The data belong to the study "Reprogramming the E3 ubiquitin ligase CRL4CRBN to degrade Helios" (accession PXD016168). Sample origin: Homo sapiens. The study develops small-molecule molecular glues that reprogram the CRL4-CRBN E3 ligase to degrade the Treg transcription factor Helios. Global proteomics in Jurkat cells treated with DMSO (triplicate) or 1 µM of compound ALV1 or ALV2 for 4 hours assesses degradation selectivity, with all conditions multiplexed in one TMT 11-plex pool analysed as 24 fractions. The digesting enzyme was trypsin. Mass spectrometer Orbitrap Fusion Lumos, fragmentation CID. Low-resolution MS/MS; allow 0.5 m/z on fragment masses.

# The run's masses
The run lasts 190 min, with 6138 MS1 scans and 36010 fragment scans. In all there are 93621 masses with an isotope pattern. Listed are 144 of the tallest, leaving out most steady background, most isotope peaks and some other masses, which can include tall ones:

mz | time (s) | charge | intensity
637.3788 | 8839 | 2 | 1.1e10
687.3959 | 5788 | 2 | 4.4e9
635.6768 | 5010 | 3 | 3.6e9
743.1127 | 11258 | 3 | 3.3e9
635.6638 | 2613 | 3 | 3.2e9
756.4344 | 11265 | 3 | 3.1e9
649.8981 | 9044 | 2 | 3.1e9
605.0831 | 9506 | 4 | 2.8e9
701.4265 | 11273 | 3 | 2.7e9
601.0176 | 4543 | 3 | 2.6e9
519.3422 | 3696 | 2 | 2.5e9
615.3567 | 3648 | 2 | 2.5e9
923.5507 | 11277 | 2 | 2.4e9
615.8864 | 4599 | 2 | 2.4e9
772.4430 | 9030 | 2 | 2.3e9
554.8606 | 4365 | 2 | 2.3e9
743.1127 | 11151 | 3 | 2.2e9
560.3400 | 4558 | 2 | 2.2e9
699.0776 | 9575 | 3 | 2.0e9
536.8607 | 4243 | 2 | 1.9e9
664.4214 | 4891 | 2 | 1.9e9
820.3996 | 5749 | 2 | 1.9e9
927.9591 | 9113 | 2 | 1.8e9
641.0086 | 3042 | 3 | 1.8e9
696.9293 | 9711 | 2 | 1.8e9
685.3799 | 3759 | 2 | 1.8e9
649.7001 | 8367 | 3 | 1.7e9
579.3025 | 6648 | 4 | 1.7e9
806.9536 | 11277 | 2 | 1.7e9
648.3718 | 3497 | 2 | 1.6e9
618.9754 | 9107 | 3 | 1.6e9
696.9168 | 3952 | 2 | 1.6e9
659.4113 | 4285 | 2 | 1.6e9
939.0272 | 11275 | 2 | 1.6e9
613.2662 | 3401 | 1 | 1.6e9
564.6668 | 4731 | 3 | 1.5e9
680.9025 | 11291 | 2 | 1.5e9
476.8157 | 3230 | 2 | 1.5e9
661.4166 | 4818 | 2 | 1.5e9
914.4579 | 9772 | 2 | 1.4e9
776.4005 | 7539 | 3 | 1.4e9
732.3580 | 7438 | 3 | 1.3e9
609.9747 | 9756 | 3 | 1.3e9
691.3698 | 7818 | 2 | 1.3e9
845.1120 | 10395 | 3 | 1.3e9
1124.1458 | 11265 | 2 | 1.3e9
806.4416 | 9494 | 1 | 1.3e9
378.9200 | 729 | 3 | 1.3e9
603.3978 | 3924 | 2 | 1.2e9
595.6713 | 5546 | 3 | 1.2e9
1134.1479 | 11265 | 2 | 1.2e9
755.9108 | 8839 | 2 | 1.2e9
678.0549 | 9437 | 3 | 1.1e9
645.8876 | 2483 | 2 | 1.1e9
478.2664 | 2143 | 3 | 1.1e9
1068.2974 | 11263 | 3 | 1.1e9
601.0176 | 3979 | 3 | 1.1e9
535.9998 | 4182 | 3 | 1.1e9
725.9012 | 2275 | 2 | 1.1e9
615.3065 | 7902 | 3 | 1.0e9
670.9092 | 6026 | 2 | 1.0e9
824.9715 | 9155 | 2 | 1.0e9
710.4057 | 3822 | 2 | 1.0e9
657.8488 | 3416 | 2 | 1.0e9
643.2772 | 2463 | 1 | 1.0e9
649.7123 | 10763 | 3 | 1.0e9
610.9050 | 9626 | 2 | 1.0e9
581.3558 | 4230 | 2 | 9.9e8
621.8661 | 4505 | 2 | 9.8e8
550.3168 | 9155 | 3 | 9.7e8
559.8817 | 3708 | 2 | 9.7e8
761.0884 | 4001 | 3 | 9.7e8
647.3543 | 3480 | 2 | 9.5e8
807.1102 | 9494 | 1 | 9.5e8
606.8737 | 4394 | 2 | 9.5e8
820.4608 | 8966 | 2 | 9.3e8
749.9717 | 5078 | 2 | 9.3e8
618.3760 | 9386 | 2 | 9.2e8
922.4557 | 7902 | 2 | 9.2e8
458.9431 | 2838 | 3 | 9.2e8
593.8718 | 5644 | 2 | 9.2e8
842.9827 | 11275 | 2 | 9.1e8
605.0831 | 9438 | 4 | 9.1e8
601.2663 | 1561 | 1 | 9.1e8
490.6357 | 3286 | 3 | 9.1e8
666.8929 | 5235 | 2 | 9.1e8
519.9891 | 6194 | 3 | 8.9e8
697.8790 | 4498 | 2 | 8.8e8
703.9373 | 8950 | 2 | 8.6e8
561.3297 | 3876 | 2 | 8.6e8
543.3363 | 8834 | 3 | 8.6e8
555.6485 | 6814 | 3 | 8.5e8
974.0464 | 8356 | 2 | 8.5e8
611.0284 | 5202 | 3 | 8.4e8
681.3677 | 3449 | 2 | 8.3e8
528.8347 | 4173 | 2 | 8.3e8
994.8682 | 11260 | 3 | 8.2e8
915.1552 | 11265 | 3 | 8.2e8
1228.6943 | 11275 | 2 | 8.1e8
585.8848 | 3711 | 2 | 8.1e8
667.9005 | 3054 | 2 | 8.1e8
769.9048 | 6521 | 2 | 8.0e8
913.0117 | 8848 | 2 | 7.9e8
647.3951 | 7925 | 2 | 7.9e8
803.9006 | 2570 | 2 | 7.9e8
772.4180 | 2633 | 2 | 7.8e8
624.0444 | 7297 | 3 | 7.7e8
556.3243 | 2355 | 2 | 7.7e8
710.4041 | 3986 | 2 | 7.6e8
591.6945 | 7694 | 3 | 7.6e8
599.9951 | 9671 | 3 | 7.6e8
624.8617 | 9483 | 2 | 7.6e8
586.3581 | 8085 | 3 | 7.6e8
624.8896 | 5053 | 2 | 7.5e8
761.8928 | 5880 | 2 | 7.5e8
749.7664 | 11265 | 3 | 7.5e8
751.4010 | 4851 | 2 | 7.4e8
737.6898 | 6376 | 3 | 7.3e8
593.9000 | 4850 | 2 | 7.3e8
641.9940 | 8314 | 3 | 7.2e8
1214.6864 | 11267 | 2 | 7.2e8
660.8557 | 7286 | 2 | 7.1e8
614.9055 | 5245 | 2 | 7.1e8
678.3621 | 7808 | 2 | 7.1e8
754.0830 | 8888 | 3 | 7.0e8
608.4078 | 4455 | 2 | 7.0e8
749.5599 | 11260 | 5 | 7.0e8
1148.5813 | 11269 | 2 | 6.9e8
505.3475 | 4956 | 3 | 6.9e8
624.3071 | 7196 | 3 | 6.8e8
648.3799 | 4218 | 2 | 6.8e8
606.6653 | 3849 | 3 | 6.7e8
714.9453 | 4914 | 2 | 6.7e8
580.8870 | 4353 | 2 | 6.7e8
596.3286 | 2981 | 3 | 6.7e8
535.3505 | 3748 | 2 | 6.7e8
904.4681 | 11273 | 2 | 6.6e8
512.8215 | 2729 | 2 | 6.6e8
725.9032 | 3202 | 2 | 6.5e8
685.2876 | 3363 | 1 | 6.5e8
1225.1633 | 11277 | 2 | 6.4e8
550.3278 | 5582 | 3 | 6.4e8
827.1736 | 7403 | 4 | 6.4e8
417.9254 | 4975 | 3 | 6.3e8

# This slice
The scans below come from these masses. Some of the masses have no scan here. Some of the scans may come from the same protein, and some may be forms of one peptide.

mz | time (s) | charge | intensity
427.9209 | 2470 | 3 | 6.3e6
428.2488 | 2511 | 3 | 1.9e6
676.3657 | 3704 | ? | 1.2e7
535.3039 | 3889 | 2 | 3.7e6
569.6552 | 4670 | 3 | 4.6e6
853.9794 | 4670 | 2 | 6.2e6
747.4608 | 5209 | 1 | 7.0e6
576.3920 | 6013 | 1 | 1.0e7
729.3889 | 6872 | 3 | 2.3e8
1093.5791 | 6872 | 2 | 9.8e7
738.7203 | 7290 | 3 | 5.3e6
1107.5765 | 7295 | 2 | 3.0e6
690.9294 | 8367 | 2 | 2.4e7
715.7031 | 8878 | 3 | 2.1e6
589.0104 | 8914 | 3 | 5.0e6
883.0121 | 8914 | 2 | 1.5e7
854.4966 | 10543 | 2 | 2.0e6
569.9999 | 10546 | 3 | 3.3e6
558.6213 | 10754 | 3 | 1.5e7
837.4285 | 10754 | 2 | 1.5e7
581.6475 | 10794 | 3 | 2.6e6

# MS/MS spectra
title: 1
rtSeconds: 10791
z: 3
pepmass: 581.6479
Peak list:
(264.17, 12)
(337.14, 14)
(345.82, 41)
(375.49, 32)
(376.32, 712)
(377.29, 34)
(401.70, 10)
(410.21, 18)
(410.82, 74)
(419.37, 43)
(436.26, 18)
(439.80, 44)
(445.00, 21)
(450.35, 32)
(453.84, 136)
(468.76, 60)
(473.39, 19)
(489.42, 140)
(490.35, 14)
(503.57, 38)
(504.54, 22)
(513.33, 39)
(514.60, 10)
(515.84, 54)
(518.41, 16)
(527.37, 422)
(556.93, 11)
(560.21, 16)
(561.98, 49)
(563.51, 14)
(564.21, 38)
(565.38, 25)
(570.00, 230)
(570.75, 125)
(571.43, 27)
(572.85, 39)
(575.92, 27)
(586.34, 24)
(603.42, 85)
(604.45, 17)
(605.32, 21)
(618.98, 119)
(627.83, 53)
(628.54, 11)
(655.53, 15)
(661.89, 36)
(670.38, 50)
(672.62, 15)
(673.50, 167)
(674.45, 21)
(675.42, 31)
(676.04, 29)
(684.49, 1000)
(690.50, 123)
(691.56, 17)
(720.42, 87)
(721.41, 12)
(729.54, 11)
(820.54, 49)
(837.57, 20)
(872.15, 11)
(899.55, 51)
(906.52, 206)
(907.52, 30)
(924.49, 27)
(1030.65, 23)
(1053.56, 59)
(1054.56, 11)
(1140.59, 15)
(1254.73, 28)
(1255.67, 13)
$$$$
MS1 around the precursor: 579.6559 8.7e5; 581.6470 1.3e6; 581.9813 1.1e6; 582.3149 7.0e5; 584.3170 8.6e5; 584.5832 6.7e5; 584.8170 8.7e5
What each peak is: 376.32 = y1, 489.42 = y2, 603.42 = y3, 690.50 = y4, 345.82 = y4++, 837.57 = y5, 419.37 = y5++, 570.00 = y7++, 605.32 = b3, 720.42 = b4, 906.52 = b5, 453.84 = b5++, 1053.56 = b6, 527.37 = b6++, 1140.59 = b7, 570.75 = b7++, 1254.73 = b8, 627.83 = b8++, 684.49 = b9++, 673.50 = y4-NH3, 820.54 = y5-NH3, 618.98 = b8-H2O++, 675.42 = b9-H2O++, 377.29 = y1 13C, 490.35 = y2 13C, 604.45 = y3 13C, 674.45 = y4-NH3 13C, 691.56 = y4 13C, 721.41 = b4 13C, 907.52 = b5 13C, 1054.56 = b6 13C, 1255.67 = b8 13C
Best hit: [+229.1629]-NFNDWFSNIK[+229.1629]
Probability: 99%

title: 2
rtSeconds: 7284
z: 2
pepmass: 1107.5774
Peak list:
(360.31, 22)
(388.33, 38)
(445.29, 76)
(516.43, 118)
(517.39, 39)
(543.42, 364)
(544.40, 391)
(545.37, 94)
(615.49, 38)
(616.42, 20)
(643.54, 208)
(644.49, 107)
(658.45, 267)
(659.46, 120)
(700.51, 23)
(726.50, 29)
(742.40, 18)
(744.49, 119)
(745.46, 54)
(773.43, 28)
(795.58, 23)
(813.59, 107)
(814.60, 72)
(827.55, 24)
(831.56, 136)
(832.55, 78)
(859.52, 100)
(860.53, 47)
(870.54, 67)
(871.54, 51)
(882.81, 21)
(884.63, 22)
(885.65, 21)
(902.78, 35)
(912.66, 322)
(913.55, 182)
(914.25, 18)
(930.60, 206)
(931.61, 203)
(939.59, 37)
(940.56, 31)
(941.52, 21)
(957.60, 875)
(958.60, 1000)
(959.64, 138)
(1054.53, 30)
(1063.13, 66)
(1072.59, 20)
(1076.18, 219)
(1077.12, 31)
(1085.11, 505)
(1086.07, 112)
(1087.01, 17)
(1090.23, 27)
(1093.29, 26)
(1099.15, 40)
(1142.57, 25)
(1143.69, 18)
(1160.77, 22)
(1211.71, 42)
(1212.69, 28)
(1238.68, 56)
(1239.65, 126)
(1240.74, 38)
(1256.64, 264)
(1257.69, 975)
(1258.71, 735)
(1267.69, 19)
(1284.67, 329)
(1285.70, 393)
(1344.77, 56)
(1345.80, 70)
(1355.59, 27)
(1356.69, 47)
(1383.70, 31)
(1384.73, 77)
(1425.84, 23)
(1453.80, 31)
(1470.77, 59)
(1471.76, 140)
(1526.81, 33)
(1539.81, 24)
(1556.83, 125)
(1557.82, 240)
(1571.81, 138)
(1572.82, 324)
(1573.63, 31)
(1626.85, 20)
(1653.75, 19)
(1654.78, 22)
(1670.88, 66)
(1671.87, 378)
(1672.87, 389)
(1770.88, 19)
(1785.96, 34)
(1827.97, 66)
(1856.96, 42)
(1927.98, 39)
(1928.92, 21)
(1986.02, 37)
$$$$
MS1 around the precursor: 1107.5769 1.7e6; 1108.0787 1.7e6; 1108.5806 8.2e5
What each peak is: 543.42 = y5, 658.45 = y6, 773.43 = y7, 870.54 = y8, 957.60 = y9, 1072.59 = y10, 1284.67 = y12, 1383.70 = y13, 1470.77 = y14, 1571.81 = y15, 1670.88 = y16, 1927.98 = y19, 388.33 = b2, 445.29 = b3, 544.40 = b4, 643.54 = b5, 744.49 = b6, 831.56 = b7, 930.60 = b8, 1142.57 = b10, 1257.69 = b11, 1344.77 = b12, 1556.83 = b14, 1671.87 = b15, 939.59 = y9-H2O, 1054.53 = y10-H2O, 1267.69 = y12-NH3, 1453.80 = y14-NH3, 726.50 = b6-H2O, 813.59 = b7-H2O, 912.66 = b8-H2O, 1239.65 = b11-H2O, 1539.81 = b14-NH3, 360.31 = a2, 516.43 = a4, 615.49 = a5, 1827.97 = a17, 545.37 = b4 13C, 644.49 = b5 13C, 659.46 = y6 13C, 745.46 = b6 13C, 814.60 = b7-H2O 13C, 832.55 = b7 13C, 913.55 = b8-H2O 13C, 1143.69 = b10 13C, 1240.74 = b11-H2O 13C, 1258.71 = b11 13C, 1672.87 = b15 13C, 1928.92 = y19 13C
Best hit: [+229.1629]-GTGVVTSVPS[+27.9949]DSPDDIAALR
Probability: 85%

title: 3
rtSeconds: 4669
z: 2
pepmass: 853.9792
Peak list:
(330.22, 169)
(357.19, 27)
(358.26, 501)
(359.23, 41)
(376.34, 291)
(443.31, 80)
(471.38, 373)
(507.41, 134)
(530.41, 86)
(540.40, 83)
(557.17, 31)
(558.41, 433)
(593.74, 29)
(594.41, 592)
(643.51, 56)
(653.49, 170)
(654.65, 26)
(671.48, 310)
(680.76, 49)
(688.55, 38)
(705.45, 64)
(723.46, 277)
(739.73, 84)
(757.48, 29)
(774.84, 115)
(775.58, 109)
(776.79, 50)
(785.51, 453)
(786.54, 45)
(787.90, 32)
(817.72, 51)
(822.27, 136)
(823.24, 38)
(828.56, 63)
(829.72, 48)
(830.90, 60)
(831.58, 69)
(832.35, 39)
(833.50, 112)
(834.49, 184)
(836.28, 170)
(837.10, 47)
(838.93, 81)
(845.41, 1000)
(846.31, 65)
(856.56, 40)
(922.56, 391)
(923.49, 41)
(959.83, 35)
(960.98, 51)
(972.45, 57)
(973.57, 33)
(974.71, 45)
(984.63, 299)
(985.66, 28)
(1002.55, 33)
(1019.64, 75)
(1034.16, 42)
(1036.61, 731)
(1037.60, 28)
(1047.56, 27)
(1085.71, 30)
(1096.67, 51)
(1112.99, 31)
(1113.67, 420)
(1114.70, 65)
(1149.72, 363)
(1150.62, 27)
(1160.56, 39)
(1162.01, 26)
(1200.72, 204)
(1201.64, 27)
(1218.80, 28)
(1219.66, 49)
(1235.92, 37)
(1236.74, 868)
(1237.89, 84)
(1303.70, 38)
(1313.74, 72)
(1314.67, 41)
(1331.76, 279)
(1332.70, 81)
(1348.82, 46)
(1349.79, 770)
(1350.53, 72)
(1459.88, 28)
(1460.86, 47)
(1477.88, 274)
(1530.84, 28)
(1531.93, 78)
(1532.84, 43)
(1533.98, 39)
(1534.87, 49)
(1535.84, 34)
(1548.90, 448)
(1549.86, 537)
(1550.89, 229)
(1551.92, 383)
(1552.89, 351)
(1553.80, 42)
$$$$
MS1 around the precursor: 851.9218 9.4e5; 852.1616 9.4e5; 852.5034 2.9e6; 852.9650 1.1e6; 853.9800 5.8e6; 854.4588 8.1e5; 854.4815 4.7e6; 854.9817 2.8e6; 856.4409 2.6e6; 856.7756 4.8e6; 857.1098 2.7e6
What each peak is: 376.34 = y1, 507.41 = y2, 594.41 = y3, 723.46 = y4, 922.56 = y6, 1036.61 = y7, 1149.72 = y8, 1236.74 = y9, 1349.79 = y10, 358.26 = b1, 471.38 = b2, 558.41 = b3, 671.48 = b4, 785.51 = b5, 856.56 = b6, 984.63 = b7, 1113.67 = b8, 1200.72 = b9, 1331.76 = b10, 705.45 = y4-H2O, 833.50 = y5-H2O, 834.49 = y5-NH3, 1019.64 = y7-NH3, 1219.66 = y9-NH3, 540.40 = b3-H2O, 653.49 = b4-H2O, 1096.67 = b8-NH3, 1313.74 = b10-H2O, 330.22 = a1, 443.31 = a2, 530.41 = a3, 643.51 = a4, 828.56 = a6, 1085.71 = a8, 1303.70 = a10, 845.41 = precursor-H2O++, 654.65 = b4-H2O 13C, 786.54 = b5 13C, 923.49 = y6 13C, 985.66 = b7 13C, 1037.60 = y7 13C, 1114.70 = b8 13C, 1150.62 = y8 13C, 1201.64 = b9 13C, 1237.89 = y9 13C, 1332.70 = b10 13C
Best hit: [+229.1629]-QLSLNAQESMK[+229.1629]
Probability: 99%

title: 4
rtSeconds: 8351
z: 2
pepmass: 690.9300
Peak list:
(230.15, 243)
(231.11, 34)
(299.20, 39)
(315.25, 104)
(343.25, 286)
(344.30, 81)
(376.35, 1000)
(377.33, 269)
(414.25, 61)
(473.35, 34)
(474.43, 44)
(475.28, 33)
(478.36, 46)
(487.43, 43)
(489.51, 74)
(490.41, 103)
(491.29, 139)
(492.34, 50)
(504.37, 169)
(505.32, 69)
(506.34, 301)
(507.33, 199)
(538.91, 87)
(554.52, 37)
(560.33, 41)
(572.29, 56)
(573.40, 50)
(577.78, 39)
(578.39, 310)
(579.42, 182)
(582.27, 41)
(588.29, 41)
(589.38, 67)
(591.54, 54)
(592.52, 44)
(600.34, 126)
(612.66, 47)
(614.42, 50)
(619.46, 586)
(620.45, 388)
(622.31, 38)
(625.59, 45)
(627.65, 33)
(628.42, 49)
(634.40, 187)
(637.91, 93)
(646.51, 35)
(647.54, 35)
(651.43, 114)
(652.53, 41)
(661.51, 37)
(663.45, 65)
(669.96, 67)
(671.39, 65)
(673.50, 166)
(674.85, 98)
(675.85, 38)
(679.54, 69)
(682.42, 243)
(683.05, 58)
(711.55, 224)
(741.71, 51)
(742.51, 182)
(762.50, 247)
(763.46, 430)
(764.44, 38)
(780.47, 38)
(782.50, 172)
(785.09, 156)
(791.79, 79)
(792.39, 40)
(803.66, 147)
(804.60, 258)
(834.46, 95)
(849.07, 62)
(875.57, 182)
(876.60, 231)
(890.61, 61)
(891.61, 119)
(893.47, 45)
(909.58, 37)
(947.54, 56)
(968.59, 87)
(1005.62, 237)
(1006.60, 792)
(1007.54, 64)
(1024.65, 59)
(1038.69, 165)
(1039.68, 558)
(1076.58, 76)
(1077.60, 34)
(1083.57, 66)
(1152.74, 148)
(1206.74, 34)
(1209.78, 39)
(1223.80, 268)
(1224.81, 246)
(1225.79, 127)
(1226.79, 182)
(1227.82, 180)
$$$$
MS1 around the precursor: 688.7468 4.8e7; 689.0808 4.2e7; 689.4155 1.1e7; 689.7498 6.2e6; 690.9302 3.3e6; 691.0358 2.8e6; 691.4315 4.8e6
What each peak is: 376.35 = y1, 491.29 = y2, 578.39 = y3, 762.50 = y5, 875.57 = y6, 1038.69 = y7, 343.25 = b1, 506.34 = b2, 619.46 = b3, 803.66 = b5, 890.61 = b6, 1005.62 = b7, 473.35 = y2-H2O, 560.33 = y3-H2O, 315.25 = a1, 478.36 = a2, 591.54 = a3, 377.33 = y1 13C, 492.34 = y2 13C
Best hit: [+229.1629]-LYLALSDK[+229.1629]
Probability: 98%

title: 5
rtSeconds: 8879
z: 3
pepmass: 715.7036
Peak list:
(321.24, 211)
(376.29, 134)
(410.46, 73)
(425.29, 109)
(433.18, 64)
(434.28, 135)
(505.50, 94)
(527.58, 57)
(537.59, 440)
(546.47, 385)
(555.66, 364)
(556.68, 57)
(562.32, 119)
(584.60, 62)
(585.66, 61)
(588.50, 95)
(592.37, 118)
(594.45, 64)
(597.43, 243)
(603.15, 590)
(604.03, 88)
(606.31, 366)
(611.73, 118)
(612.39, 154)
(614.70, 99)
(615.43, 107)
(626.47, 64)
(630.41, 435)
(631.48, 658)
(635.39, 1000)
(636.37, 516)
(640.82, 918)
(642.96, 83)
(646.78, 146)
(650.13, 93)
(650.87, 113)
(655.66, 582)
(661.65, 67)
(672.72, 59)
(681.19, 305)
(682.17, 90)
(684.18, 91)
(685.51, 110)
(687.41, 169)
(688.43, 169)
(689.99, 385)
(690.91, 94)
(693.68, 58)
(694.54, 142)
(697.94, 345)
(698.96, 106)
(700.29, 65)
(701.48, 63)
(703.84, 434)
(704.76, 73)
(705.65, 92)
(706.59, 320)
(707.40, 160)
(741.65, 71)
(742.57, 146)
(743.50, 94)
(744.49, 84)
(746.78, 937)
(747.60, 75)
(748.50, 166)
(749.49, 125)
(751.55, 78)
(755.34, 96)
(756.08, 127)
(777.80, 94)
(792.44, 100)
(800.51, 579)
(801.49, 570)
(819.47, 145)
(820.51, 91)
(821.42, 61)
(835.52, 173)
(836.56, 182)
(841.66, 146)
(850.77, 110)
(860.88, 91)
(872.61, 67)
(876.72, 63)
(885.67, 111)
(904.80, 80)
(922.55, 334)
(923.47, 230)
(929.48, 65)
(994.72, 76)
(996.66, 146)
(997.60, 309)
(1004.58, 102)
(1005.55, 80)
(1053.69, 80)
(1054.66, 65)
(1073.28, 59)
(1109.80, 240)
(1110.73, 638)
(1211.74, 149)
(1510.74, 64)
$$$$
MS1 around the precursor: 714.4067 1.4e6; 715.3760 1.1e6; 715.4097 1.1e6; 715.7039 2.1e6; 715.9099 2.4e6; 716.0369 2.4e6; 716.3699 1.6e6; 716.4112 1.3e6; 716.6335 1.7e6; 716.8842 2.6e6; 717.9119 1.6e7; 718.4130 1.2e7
What each peak is: 425.29 = y3, 635.39 = y5, 748.50 = y6, 835.52 = y7, 922.55 = y8, 1053.69 = y9, 527.58 = y9++, 706.59 = b4, 819.47 = b5, 1004.58 = b7, 546.47 = b8++, 611.73 = b9++, 655.66 = b10++, 755.34 = b12++, 860.88 = b14++, 321.24 = y2-NH3, 537.59 = b8-H2O++, 689.99 = b11-H2O++, 636.37 = y5 13C, 707.40 = b4 13C, 820.51 = b5 13C, 923.47 = y8 13C, 1005.55 = b7 13C, 1054.66 = y9 13C
Best hit: [+229.1629]-M[+15.9949]ETVLGQSMSSLPLSYR as its M+1 isotope
Probability: 90%

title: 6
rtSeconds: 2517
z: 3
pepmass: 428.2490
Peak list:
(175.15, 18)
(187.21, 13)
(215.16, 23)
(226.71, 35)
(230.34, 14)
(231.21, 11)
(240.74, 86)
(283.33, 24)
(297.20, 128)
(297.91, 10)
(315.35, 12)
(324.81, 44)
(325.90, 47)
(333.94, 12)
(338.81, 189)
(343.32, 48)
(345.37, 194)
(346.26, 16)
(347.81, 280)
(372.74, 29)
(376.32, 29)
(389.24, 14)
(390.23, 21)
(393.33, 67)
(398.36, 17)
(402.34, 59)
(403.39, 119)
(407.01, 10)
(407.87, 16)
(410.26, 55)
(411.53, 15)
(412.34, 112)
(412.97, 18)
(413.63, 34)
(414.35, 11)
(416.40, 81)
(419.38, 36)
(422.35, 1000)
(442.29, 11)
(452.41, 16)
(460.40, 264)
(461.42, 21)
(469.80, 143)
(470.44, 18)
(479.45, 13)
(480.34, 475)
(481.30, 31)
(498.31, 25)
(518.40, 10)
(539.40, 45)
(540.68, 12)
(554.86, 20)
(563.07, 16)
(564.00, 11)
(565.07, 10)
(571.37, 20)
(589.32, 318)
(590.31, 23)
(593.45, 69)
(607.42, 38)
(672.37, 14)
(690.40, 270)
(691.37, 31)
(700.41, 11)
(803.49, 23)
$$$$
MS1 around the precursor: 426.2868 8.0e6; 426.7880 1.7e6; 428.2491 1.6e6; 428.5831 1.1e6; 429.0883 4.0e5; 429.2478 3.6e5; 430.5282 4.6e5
What each peak is: 345.37 = y3, 460.40 = y4, 589.32 = y5, 690.40 = y6, 803.49 = y7, 402.34 = y7++, 343.32 = b1, 480.34 = b2, 240.74 = b2++, 593.45 = b3, 297.20 = b3++, 347.81 = b4++, 412.34 = b5++, 469.80 = b6++, 498.31 = b7++, 554.86 = b8++, 571.37 = y5-H2O, 338.81 = b4-H2O++, 403.39 = b5-H2O++, 422.35 = precursor-H2O+++, 461.42 = y4 13C, 481.30 = b2 13C, 590.31 = y5 13C, 691.37 = y6 13C
Best hit: [+229.1629]-IHLTEN[+0.9840]GIR
Probability: 99%

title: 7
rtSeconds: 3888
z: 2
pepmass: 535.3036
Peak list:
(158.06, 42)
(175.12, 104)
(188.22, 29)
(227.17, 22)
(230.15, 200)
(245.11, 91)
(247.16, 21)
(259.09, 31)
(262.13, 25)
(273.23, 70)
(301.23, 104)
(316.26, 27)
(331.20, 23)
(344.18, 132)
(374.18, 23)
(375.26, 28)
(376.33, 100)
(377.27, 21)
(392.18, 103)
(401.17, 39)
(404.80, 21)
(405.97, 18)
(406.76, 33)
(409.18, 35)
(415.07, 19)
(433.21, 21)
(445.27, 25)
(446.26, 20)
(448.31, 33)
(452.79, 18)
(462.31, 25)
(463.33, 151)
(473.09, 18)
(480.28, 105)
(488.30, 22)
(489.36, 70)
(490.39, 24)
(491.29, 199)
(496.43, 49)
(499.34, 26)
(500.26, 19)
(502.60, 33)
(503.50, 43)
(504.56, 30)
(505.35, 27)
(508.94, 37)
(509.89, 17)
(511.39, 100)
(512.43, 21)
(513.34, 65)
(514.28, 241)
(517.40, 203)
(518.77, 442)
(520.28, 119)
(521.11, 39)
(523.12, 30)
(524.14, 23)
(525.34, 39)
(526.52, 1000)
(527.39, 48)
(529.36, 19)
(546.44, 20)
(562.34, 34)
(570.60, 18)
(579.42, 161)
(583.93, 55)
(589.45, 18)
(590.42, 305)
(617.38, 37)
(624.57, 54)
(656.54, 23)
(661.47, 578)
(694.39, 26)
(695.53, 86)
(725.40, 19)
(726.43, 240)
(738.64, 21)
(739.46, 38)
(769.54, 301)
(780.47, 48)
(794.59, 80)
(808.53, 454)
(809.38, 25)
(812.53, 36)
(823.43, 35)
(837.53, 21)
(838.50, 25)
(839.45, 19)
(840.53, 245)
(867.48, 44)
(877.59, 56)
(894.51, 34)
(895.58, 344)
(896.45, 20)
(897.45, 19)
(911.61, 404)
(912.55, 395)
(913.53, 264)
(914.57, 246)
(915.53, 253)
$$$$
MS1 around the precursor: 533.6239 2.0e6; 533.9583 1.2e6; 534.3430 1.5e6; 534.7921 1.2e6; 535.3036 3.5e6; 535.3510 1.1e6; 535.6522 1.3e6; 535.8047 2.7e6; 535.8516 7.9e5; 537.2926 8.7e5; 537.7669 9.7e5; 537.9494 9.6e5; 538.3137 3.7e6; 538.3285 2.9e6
What each peak is: 175.12 = y1, 262.13 = y2, 409.18 = y3, 480.28 = y4, 579.42 = y5, 726.43 = y6, 344.18 = b1, 491.29 = b2, 590.42 = b3, 661.47 = b4, 808.53 = b5, 895.58 = b6, 245.11 = y2-NH3, 392.18 = y3-NH3, 462.31 = y4-H2O, 877.59 = b6-H2O, 316.26 = a1, 463.33 = a2, 780.47 = a5, 526.52 = precursor-H2O++, 809.38 = b5 13C, 896.45 = b6 13C
Best hit: [+229.1629]-NFVAFSR
Probability: 99%

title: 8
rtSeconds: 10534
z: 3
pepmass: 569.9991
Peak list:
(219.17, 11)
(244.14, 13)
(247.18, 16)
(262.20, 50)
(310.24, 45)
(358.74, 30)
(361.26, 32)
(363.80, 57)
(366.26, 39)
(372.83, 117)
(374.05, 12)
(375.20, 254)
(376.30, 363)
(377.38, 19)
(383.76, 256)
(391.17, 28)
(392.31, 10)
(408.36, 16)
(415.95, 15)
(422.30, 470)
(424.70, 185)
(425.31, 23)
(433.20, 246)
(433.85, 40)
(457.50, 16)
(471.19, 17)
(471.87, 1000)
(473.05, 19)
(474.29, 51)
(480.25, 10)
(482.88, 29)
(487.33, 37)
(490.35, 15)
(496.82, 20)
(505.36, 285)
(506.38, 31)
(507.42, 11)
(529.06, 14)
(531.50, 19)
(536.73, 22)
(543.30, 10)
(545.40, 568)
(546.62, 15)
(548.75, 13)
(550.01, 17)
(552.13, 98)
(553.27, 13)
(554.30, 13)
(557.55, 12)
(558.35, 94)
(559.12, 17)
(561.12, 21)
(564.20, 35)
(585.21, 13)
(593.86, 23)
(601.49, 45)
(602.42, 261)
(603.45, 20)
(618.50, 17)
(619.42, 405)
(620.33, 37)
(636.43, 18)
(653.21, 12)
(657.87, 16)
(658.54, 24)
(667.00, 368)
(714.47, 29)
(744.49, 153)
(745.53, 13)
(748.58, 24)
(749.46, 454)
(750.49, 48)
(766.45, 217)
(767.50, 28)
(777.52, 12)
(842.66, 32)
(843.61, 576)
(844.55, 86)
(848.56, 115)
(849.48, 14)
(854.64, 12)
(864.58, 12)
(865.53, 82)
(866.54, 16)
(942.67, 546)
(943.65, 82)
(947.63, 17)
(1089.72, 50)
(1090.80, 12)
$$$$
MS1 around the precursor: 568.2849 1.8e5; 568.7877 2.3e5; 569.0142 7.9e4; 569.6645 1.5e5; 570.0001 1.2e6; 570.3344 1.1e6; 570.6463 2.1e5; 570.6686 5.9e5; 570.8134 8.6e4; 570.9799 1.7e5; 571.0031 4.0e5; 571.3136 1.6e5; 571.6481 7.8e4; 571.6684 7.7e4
What each peak is: 376.30 = y1, 505.36 = y2, 619.42 = y3, 310.24 = y3++, 766.45 = y4, 383.76 = y4++, 865.53 = y5, 433.20 = y5++, 482.88 = y6++, 558.35 = b3, 744.49 = b4, 372.83 = b4++, 843.61 = b5, 422.30 = b5++, 942.67 = b6, 471.87 = b6++, 1089.72 = b7, 545.40 = b7++, 667.00 = b9++, 487.33 = y2-H2O, 601.49 = y3-H2O, 749.46 = y4-NH3, 848.56 = y5-NH3, 424.70 = y5-NH3++ or y5-H2O++, 602.42 = b8++ or y3-NH3, 377.38 = y1 13C, 506.38 = y2 13C, 620.33 = y3 13C, 745.53 = b4 13C, 750.49 = y4-NH3 13C, 767.50 = y4 13C, 844.55 = b5 13C, 849.48 = y5-NH3 13C, 866.54 = y5 13C, 943.65 = b6 13C, 1090.80 = b7 13C
Best hit: [+229.1629]-LNTWVVFNEK[+229.1629]
Probability: 99%

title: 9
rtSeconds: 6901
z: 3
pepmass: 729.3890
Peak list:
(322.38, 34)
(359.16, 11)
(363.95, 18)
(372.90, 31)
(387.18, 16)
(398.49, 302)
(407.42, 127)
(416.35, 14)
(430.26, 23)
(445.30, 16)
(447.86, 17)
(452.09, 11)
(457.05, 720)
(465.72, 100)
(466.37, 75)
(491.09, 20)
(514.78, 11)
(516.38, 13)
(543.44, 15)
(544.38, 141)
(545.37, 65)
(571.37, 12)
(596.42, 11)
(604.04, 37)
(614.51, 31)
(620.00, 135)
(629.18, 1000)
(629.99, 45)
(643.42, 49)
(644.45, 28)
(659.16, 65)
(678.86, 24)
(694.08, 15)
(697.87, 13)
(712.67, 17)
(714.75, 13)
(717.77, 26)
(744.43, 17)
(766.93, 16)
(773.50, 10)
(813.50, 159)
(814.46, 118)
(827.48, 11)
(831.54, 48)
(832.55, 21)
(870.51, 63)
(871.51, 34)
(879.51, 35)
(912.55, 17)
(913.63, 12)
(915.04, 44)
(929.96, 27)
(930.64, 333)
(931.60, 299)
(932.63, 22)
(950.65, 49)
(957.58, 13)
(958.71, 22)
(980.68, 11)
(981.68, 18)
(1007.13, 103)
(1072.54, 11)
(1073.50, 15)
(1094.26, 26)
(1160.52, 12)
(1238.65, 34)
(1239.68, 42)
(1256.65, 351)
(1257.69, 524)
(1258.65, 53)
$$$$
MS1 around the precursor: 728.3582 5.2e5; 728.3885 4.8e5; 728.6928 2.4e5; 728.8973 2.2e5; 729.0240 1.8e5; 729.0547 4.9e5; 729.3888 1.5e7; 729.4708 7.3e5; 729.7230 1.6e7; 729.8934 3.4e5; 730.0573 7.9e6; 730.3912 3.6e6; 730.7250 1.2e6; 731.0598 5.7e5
Relative to scan 2, this peptide measures about 28.00 Da lighter. Shared peaks include that scan's b4, b5, b7, b8, y8 and y10. Moved by the same mass: scan 2's y12 to 1256.65.
What each peak is: 430.26 = y4, 870.51 = y8, 1072.54 = y10, 1256.65 = y12, 629.18 = y12++, 950.65 = y19++, 544.38 = b4, 643.42 = b5, 831.54 = b7, 930.64 = b8, 465.72 = b8++, 1238.65 = y12-H2O, 1239.68 = y12-NH3, 620.00 = y12-H2O++, 407.42 = b7-H2O++, 813.50 = b7-H2O or b15-H2O++, 545.37 = b4 13C, 832.55 = b7 13C
Best hit: [+229.1629]-GTGVVTSVPSDSPDDIAALR
Probability: 99%

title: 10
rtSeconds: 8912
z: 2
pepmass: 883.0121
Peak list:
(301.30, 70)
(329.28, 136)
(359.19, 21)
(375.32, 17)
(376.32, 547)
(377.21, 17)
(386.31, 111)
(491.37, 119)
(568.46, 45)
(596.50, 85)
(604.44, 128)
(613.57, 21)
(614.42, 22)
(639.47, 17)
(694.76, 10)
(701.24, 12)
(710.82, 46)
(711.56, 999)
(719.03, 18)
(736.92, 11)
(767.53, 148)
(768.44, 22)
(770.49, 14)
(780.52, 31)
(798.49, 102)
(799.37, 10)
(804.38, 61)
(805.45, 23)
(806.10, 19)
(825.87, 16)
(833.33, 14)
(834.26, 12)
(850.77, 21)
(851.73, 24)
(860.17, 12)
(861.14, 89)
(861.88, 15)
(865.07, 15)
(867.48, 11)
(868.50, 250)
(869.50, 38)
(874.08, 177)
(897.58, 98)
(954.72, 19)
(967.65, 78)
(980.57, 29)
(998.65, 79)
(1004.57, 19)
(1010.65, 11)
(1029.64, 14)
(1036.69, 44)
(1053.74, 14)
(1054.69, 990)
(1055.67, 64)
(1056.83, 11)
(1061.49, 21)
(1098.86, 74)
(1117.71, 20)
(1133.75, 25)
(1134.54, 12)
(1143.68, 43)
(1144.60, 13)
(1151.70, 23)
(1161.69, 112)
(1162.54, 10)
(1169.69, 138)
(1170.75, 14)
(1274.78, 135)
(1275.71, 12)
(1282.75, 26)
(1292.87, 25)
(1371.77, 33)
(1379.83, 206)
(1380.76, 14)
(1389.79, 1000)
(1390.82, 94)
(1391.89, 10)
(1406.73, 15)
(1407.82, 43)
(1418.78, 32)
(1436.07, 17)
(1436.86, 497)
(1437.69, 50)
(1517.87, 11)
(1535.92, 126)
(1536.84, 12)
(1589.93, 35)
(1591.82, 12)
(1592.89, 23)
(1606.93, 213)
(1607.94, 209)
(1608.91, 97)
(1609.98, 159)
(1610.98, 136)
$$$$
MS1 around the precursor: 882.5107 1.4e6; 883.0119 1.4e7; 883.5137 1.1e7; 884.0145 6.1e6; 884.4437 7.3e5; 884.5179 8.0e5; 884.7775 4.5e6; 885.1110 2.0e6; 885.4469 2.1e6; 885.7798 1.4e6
What each peak is: 376.32 = y1, 491.37 = y2, 604.44 = y3, 767.53 = y4, 868.50 = y5, 967.65 = y6, 1054.69 = y7, 1169.69 = y8, 1282.75 = y9, 1379.83 = y10, 1436.86 = y11, 329.28 = b1, 386.31 = b2, 596.50 = b4, 711.56 = b5, 798.49 = b6, 897.58 = b7, 998.65 = b8, 1161.69 = b9, 1274.78 = b10, 1389.79 = b11, 1036.69 = y7-H2O, 1151.70 = y8-H2O, 1418.78 = y11-H2O, 780.52 = b6-H2O, 980.57 = b8-H2O, 1143.68 = b9-H2O, 1371.77 = b11-H2O, 301.30 = a1, 568.46 = a4, 1133.75 = a9, 874.08 = precursor-H2O++, 377.21 = y1 13C, 768.44 = y4 13C, 799.37 = b6 13C, 869.50 = y5 13C, 1055.67 = y7 13C, 1144.60 = b9-H2O 13C, 1162.54 = b9 13C, 1170.75 = y8 13C, 1275.71 = b10 13C, 1380.76 = y10 13C, 1390.82 = b11 13C, 1437.69 = y11 13C
Best hit: [+229.1629]-VGPLDSVTYLDK[+229.1629]
Probability: 99%

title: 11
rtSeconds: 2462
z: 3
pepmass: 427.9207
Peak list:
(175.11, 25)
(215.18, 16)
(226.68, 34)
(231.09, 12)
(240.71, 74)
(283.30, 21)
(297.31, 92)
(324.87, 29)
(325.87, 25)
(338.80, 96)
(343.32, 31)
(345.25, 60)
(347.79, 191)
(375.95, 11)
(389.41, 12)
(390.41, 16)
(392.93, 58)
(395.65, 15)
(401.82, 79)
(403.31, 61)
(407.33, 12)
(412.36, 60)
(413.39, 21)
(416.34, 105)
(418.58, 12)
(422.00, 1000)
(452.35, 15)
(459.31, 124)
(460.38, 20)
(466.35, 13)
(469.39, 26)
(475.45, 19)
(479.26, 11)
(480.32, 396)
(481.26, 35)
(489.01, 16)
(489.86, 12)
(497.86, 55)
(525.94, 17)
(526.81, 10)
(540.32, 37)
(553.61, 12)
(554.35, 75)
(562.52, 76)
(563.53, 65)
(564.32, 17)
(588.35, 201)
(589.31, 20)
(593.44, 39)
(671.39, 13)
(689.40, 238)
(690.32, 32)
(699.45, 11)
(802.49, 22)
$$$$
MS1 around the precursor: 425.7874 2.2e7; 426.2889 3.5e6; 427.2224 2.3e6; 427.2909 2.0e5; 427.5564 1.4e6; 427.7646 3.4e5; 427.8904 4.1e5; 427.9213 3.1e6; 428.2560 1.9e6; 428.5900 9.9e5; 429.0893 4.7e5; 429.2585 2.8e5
Against scan 6, the neutral mass is about 0.98 Da lighter. Shared peaks include scan 6's b2, b2++, b3, b3++, b4++, b5++, b6++ and b7++.
What each peak is: 175.11 = y1, 459.31 = y4, 588.35 = y5, 689.40 = y6, 802.49 = y7, 401.82 = y7++, 343.32 = b1, 480.32 = b2, 240.71 = b2++, 593.44 = b3, 297.31 = b3++, 347.79 = b4++, 412.36 = b5++, 469.39 = b6++, 497.86 = b7++, 554.35 = b8++, 338.80 = b4-H2O++, 403.31 = b5-H2O++, 422.00 = precursor-H2O+++, 460.38 = y4 13C, 481.26 = b2 13C, 589.31 = y5 13C, 690.32 = y6 13C
Best hit: [+229.1629]-IHLTENGIR
Probability: 99%

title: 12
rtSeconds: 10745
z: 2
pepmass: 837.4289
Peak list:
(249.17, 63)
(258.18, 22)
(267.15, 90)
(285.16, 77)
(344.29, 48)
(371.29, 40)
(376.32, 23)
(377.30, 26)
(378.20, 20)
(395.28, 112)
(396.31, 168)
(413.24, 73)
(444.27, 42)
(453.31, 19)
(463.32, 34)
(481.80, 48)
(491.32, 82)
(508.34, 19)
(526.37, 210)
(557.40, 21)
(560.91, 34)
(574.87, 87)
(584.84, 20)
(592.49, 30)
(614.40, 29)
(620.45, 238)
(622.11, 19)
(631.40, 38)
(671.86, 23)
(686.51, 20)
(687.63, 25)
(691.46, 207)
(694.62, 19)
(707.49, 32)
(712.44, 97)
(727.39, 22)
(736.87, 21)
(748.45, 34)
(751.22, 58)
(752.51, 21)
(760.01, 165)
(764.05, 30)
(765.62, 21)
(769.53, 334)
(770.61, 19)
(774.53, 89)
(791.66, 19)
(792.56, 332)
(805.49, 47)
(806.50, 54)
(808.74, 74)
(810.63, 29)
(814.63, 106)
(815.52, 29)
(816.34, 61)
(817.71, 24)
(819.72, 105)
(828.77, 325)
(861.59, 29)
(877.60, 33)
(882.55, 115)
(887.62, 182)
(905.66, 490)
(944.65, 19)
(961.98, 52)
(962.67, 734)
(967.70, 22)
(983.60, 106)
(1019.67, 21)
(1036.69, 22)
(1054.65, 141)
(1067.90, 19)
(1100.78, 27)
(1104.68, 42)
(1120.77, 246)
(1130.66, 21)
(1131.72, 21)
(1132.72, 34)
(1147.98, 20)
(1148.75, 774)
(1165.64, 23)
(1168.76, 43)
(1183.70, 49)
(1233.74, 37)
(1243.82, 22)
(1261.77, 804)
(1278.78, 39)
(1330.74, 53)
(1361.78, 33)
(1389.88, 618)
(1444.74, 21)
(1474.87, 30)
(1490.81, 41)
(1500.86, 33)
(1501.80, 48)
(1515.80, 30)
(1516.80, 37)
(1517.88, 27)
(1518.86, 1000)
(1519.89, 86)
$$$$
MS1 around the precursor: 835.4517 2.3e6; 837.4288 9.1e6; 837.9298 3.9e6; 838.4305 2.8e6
What each peak is: 285.16 = y2, 413.24 = y3, 526.37 = y4, 712.44 = y5, 769.53 = y6, 882.55 = y7, 983.60 = y8, 1054.65 = y9, 1183.70 = y10, 1330.74 = y11, 344.29 = b1, 491.32 = b2, 620.45 = b3, 691.46 = b4, 792.56 = b5, 905.66 = b6, 962.67 = b7, 1148.75 = b8, 1261.77 = b9, 1389.88 = b10, 1518.86 = b11, 267.15 = y2-H2O, 395.28 = y3-H2O, 396.31 = y3-NH3, 508.34 = y4-H2O, 752.51 = y6-NH3, 1036.69 = y9-H2O, 1165.64 = y10-H2O, 774.53 = b5-H2O, 887.62 = b6-H2O, 944.65 = b7-H2O, 1130.66 = b8-H2O, 1131.72 = b8-NH3, 1243.82 = b9-H2O, 1500.86 = b11-H2O, 1501.80 = b11-NH3, 463.32 = a2, 877.60 = a6, 1120.77 = a8, 828.77 = precursor-H2O++, 770.61 = y6 13C, 1519.89 = b11 13C
Best hit: [+229.1629]-NFEATLGWLQEH
Probability: 99%

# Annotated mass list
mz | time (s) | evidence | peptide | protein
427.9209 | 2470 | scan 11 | [+229.1629]-IHLTENGIR | LARS1
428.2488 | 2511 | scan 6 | [+229.1629]-IHLTEN[+0.9840]GIR | LARS1
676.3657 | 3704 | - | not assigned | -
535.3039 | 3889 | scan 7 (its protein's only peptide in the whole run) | [+229.1629]-NFVAFSR | KLHL22 (rests on one peptide)
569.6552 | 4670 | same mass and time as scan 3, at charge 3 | [+229.1629]-QLSLNAQESMK[+229.1629] | SYNE2
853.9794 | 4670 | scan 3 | [+229.1629]-QLSLNAQESMK[+229.1629] | SYNE2
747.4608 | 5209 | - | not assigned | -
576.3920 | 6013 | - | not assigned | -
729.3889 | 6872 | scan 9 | [+229.1629]-GTGVVTSVPSDSPDDIAALR | LARS1
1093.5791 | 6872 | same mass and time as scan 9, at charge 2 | [+229.1629]-GTGVVTSVPSDSPDDIAALR | LARS1
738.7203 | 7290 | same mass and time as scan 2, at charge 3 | [+229.1629]-GTGVVTSVPS[+27.9949]DSPDDIAALR | LARS1
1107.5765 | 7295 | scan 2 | [+229.1629]-GTGVVTSVPS[+27.9949]DSPDDIAALR | LARS1
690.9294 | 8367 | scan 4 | [+229.1629]-LYLALSDK[+229.1629] | SYNE2
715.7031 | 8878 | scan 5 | [+229.1629]-M[+15.9949]ETVLGQSMSSLPLSYR as its M+1 isotope | SYNE2
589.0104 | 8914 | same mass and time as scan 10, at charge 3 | [+229.1629]-VGPLDSVTYLDK[+229.1629] | SYNE2
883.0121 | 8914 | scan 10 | [+229.1629]-VGPLDSVTYLDK[+229.1629] | SYNE2
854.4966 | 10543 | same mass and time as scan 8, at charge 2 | [+229.1629]-LNTWVVFNEK[+229.1629] | SYNE2
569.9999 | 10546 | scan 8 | [+229.1629]-LNTWVVFNEK[+229.1629] | SYNE2
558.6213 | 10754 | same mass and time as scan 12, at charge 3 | [+229.1629]-NFEATLGWLQEH | LARS1
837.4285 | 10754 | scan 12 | [+229.1629]-NFEATLGWLQEH | LARS1
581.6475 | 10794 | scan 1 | [+229.1629]-NFNDWFSNIK[+229.1629] | SYNE2

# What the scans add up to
- Scans 1, 3, 4, 5, 8 and 10: 6 peptides of Nesprin-2 (SYNE2, Q8WXH0). These scans cover residues 1846-1855, 2418-2428, 2548-2559, 3378-3394, 4578-4585 and 5916-5925 of its 6885 residues.
- Scans 2, 6, 9, 11 and 12: 3 peptides of Leucine--tRNA ligase, cytoplasmic (LARS1, Q9P2J5). These scans cover residues 385-404, 560-571 and 1156-1164 of its 1176 residues.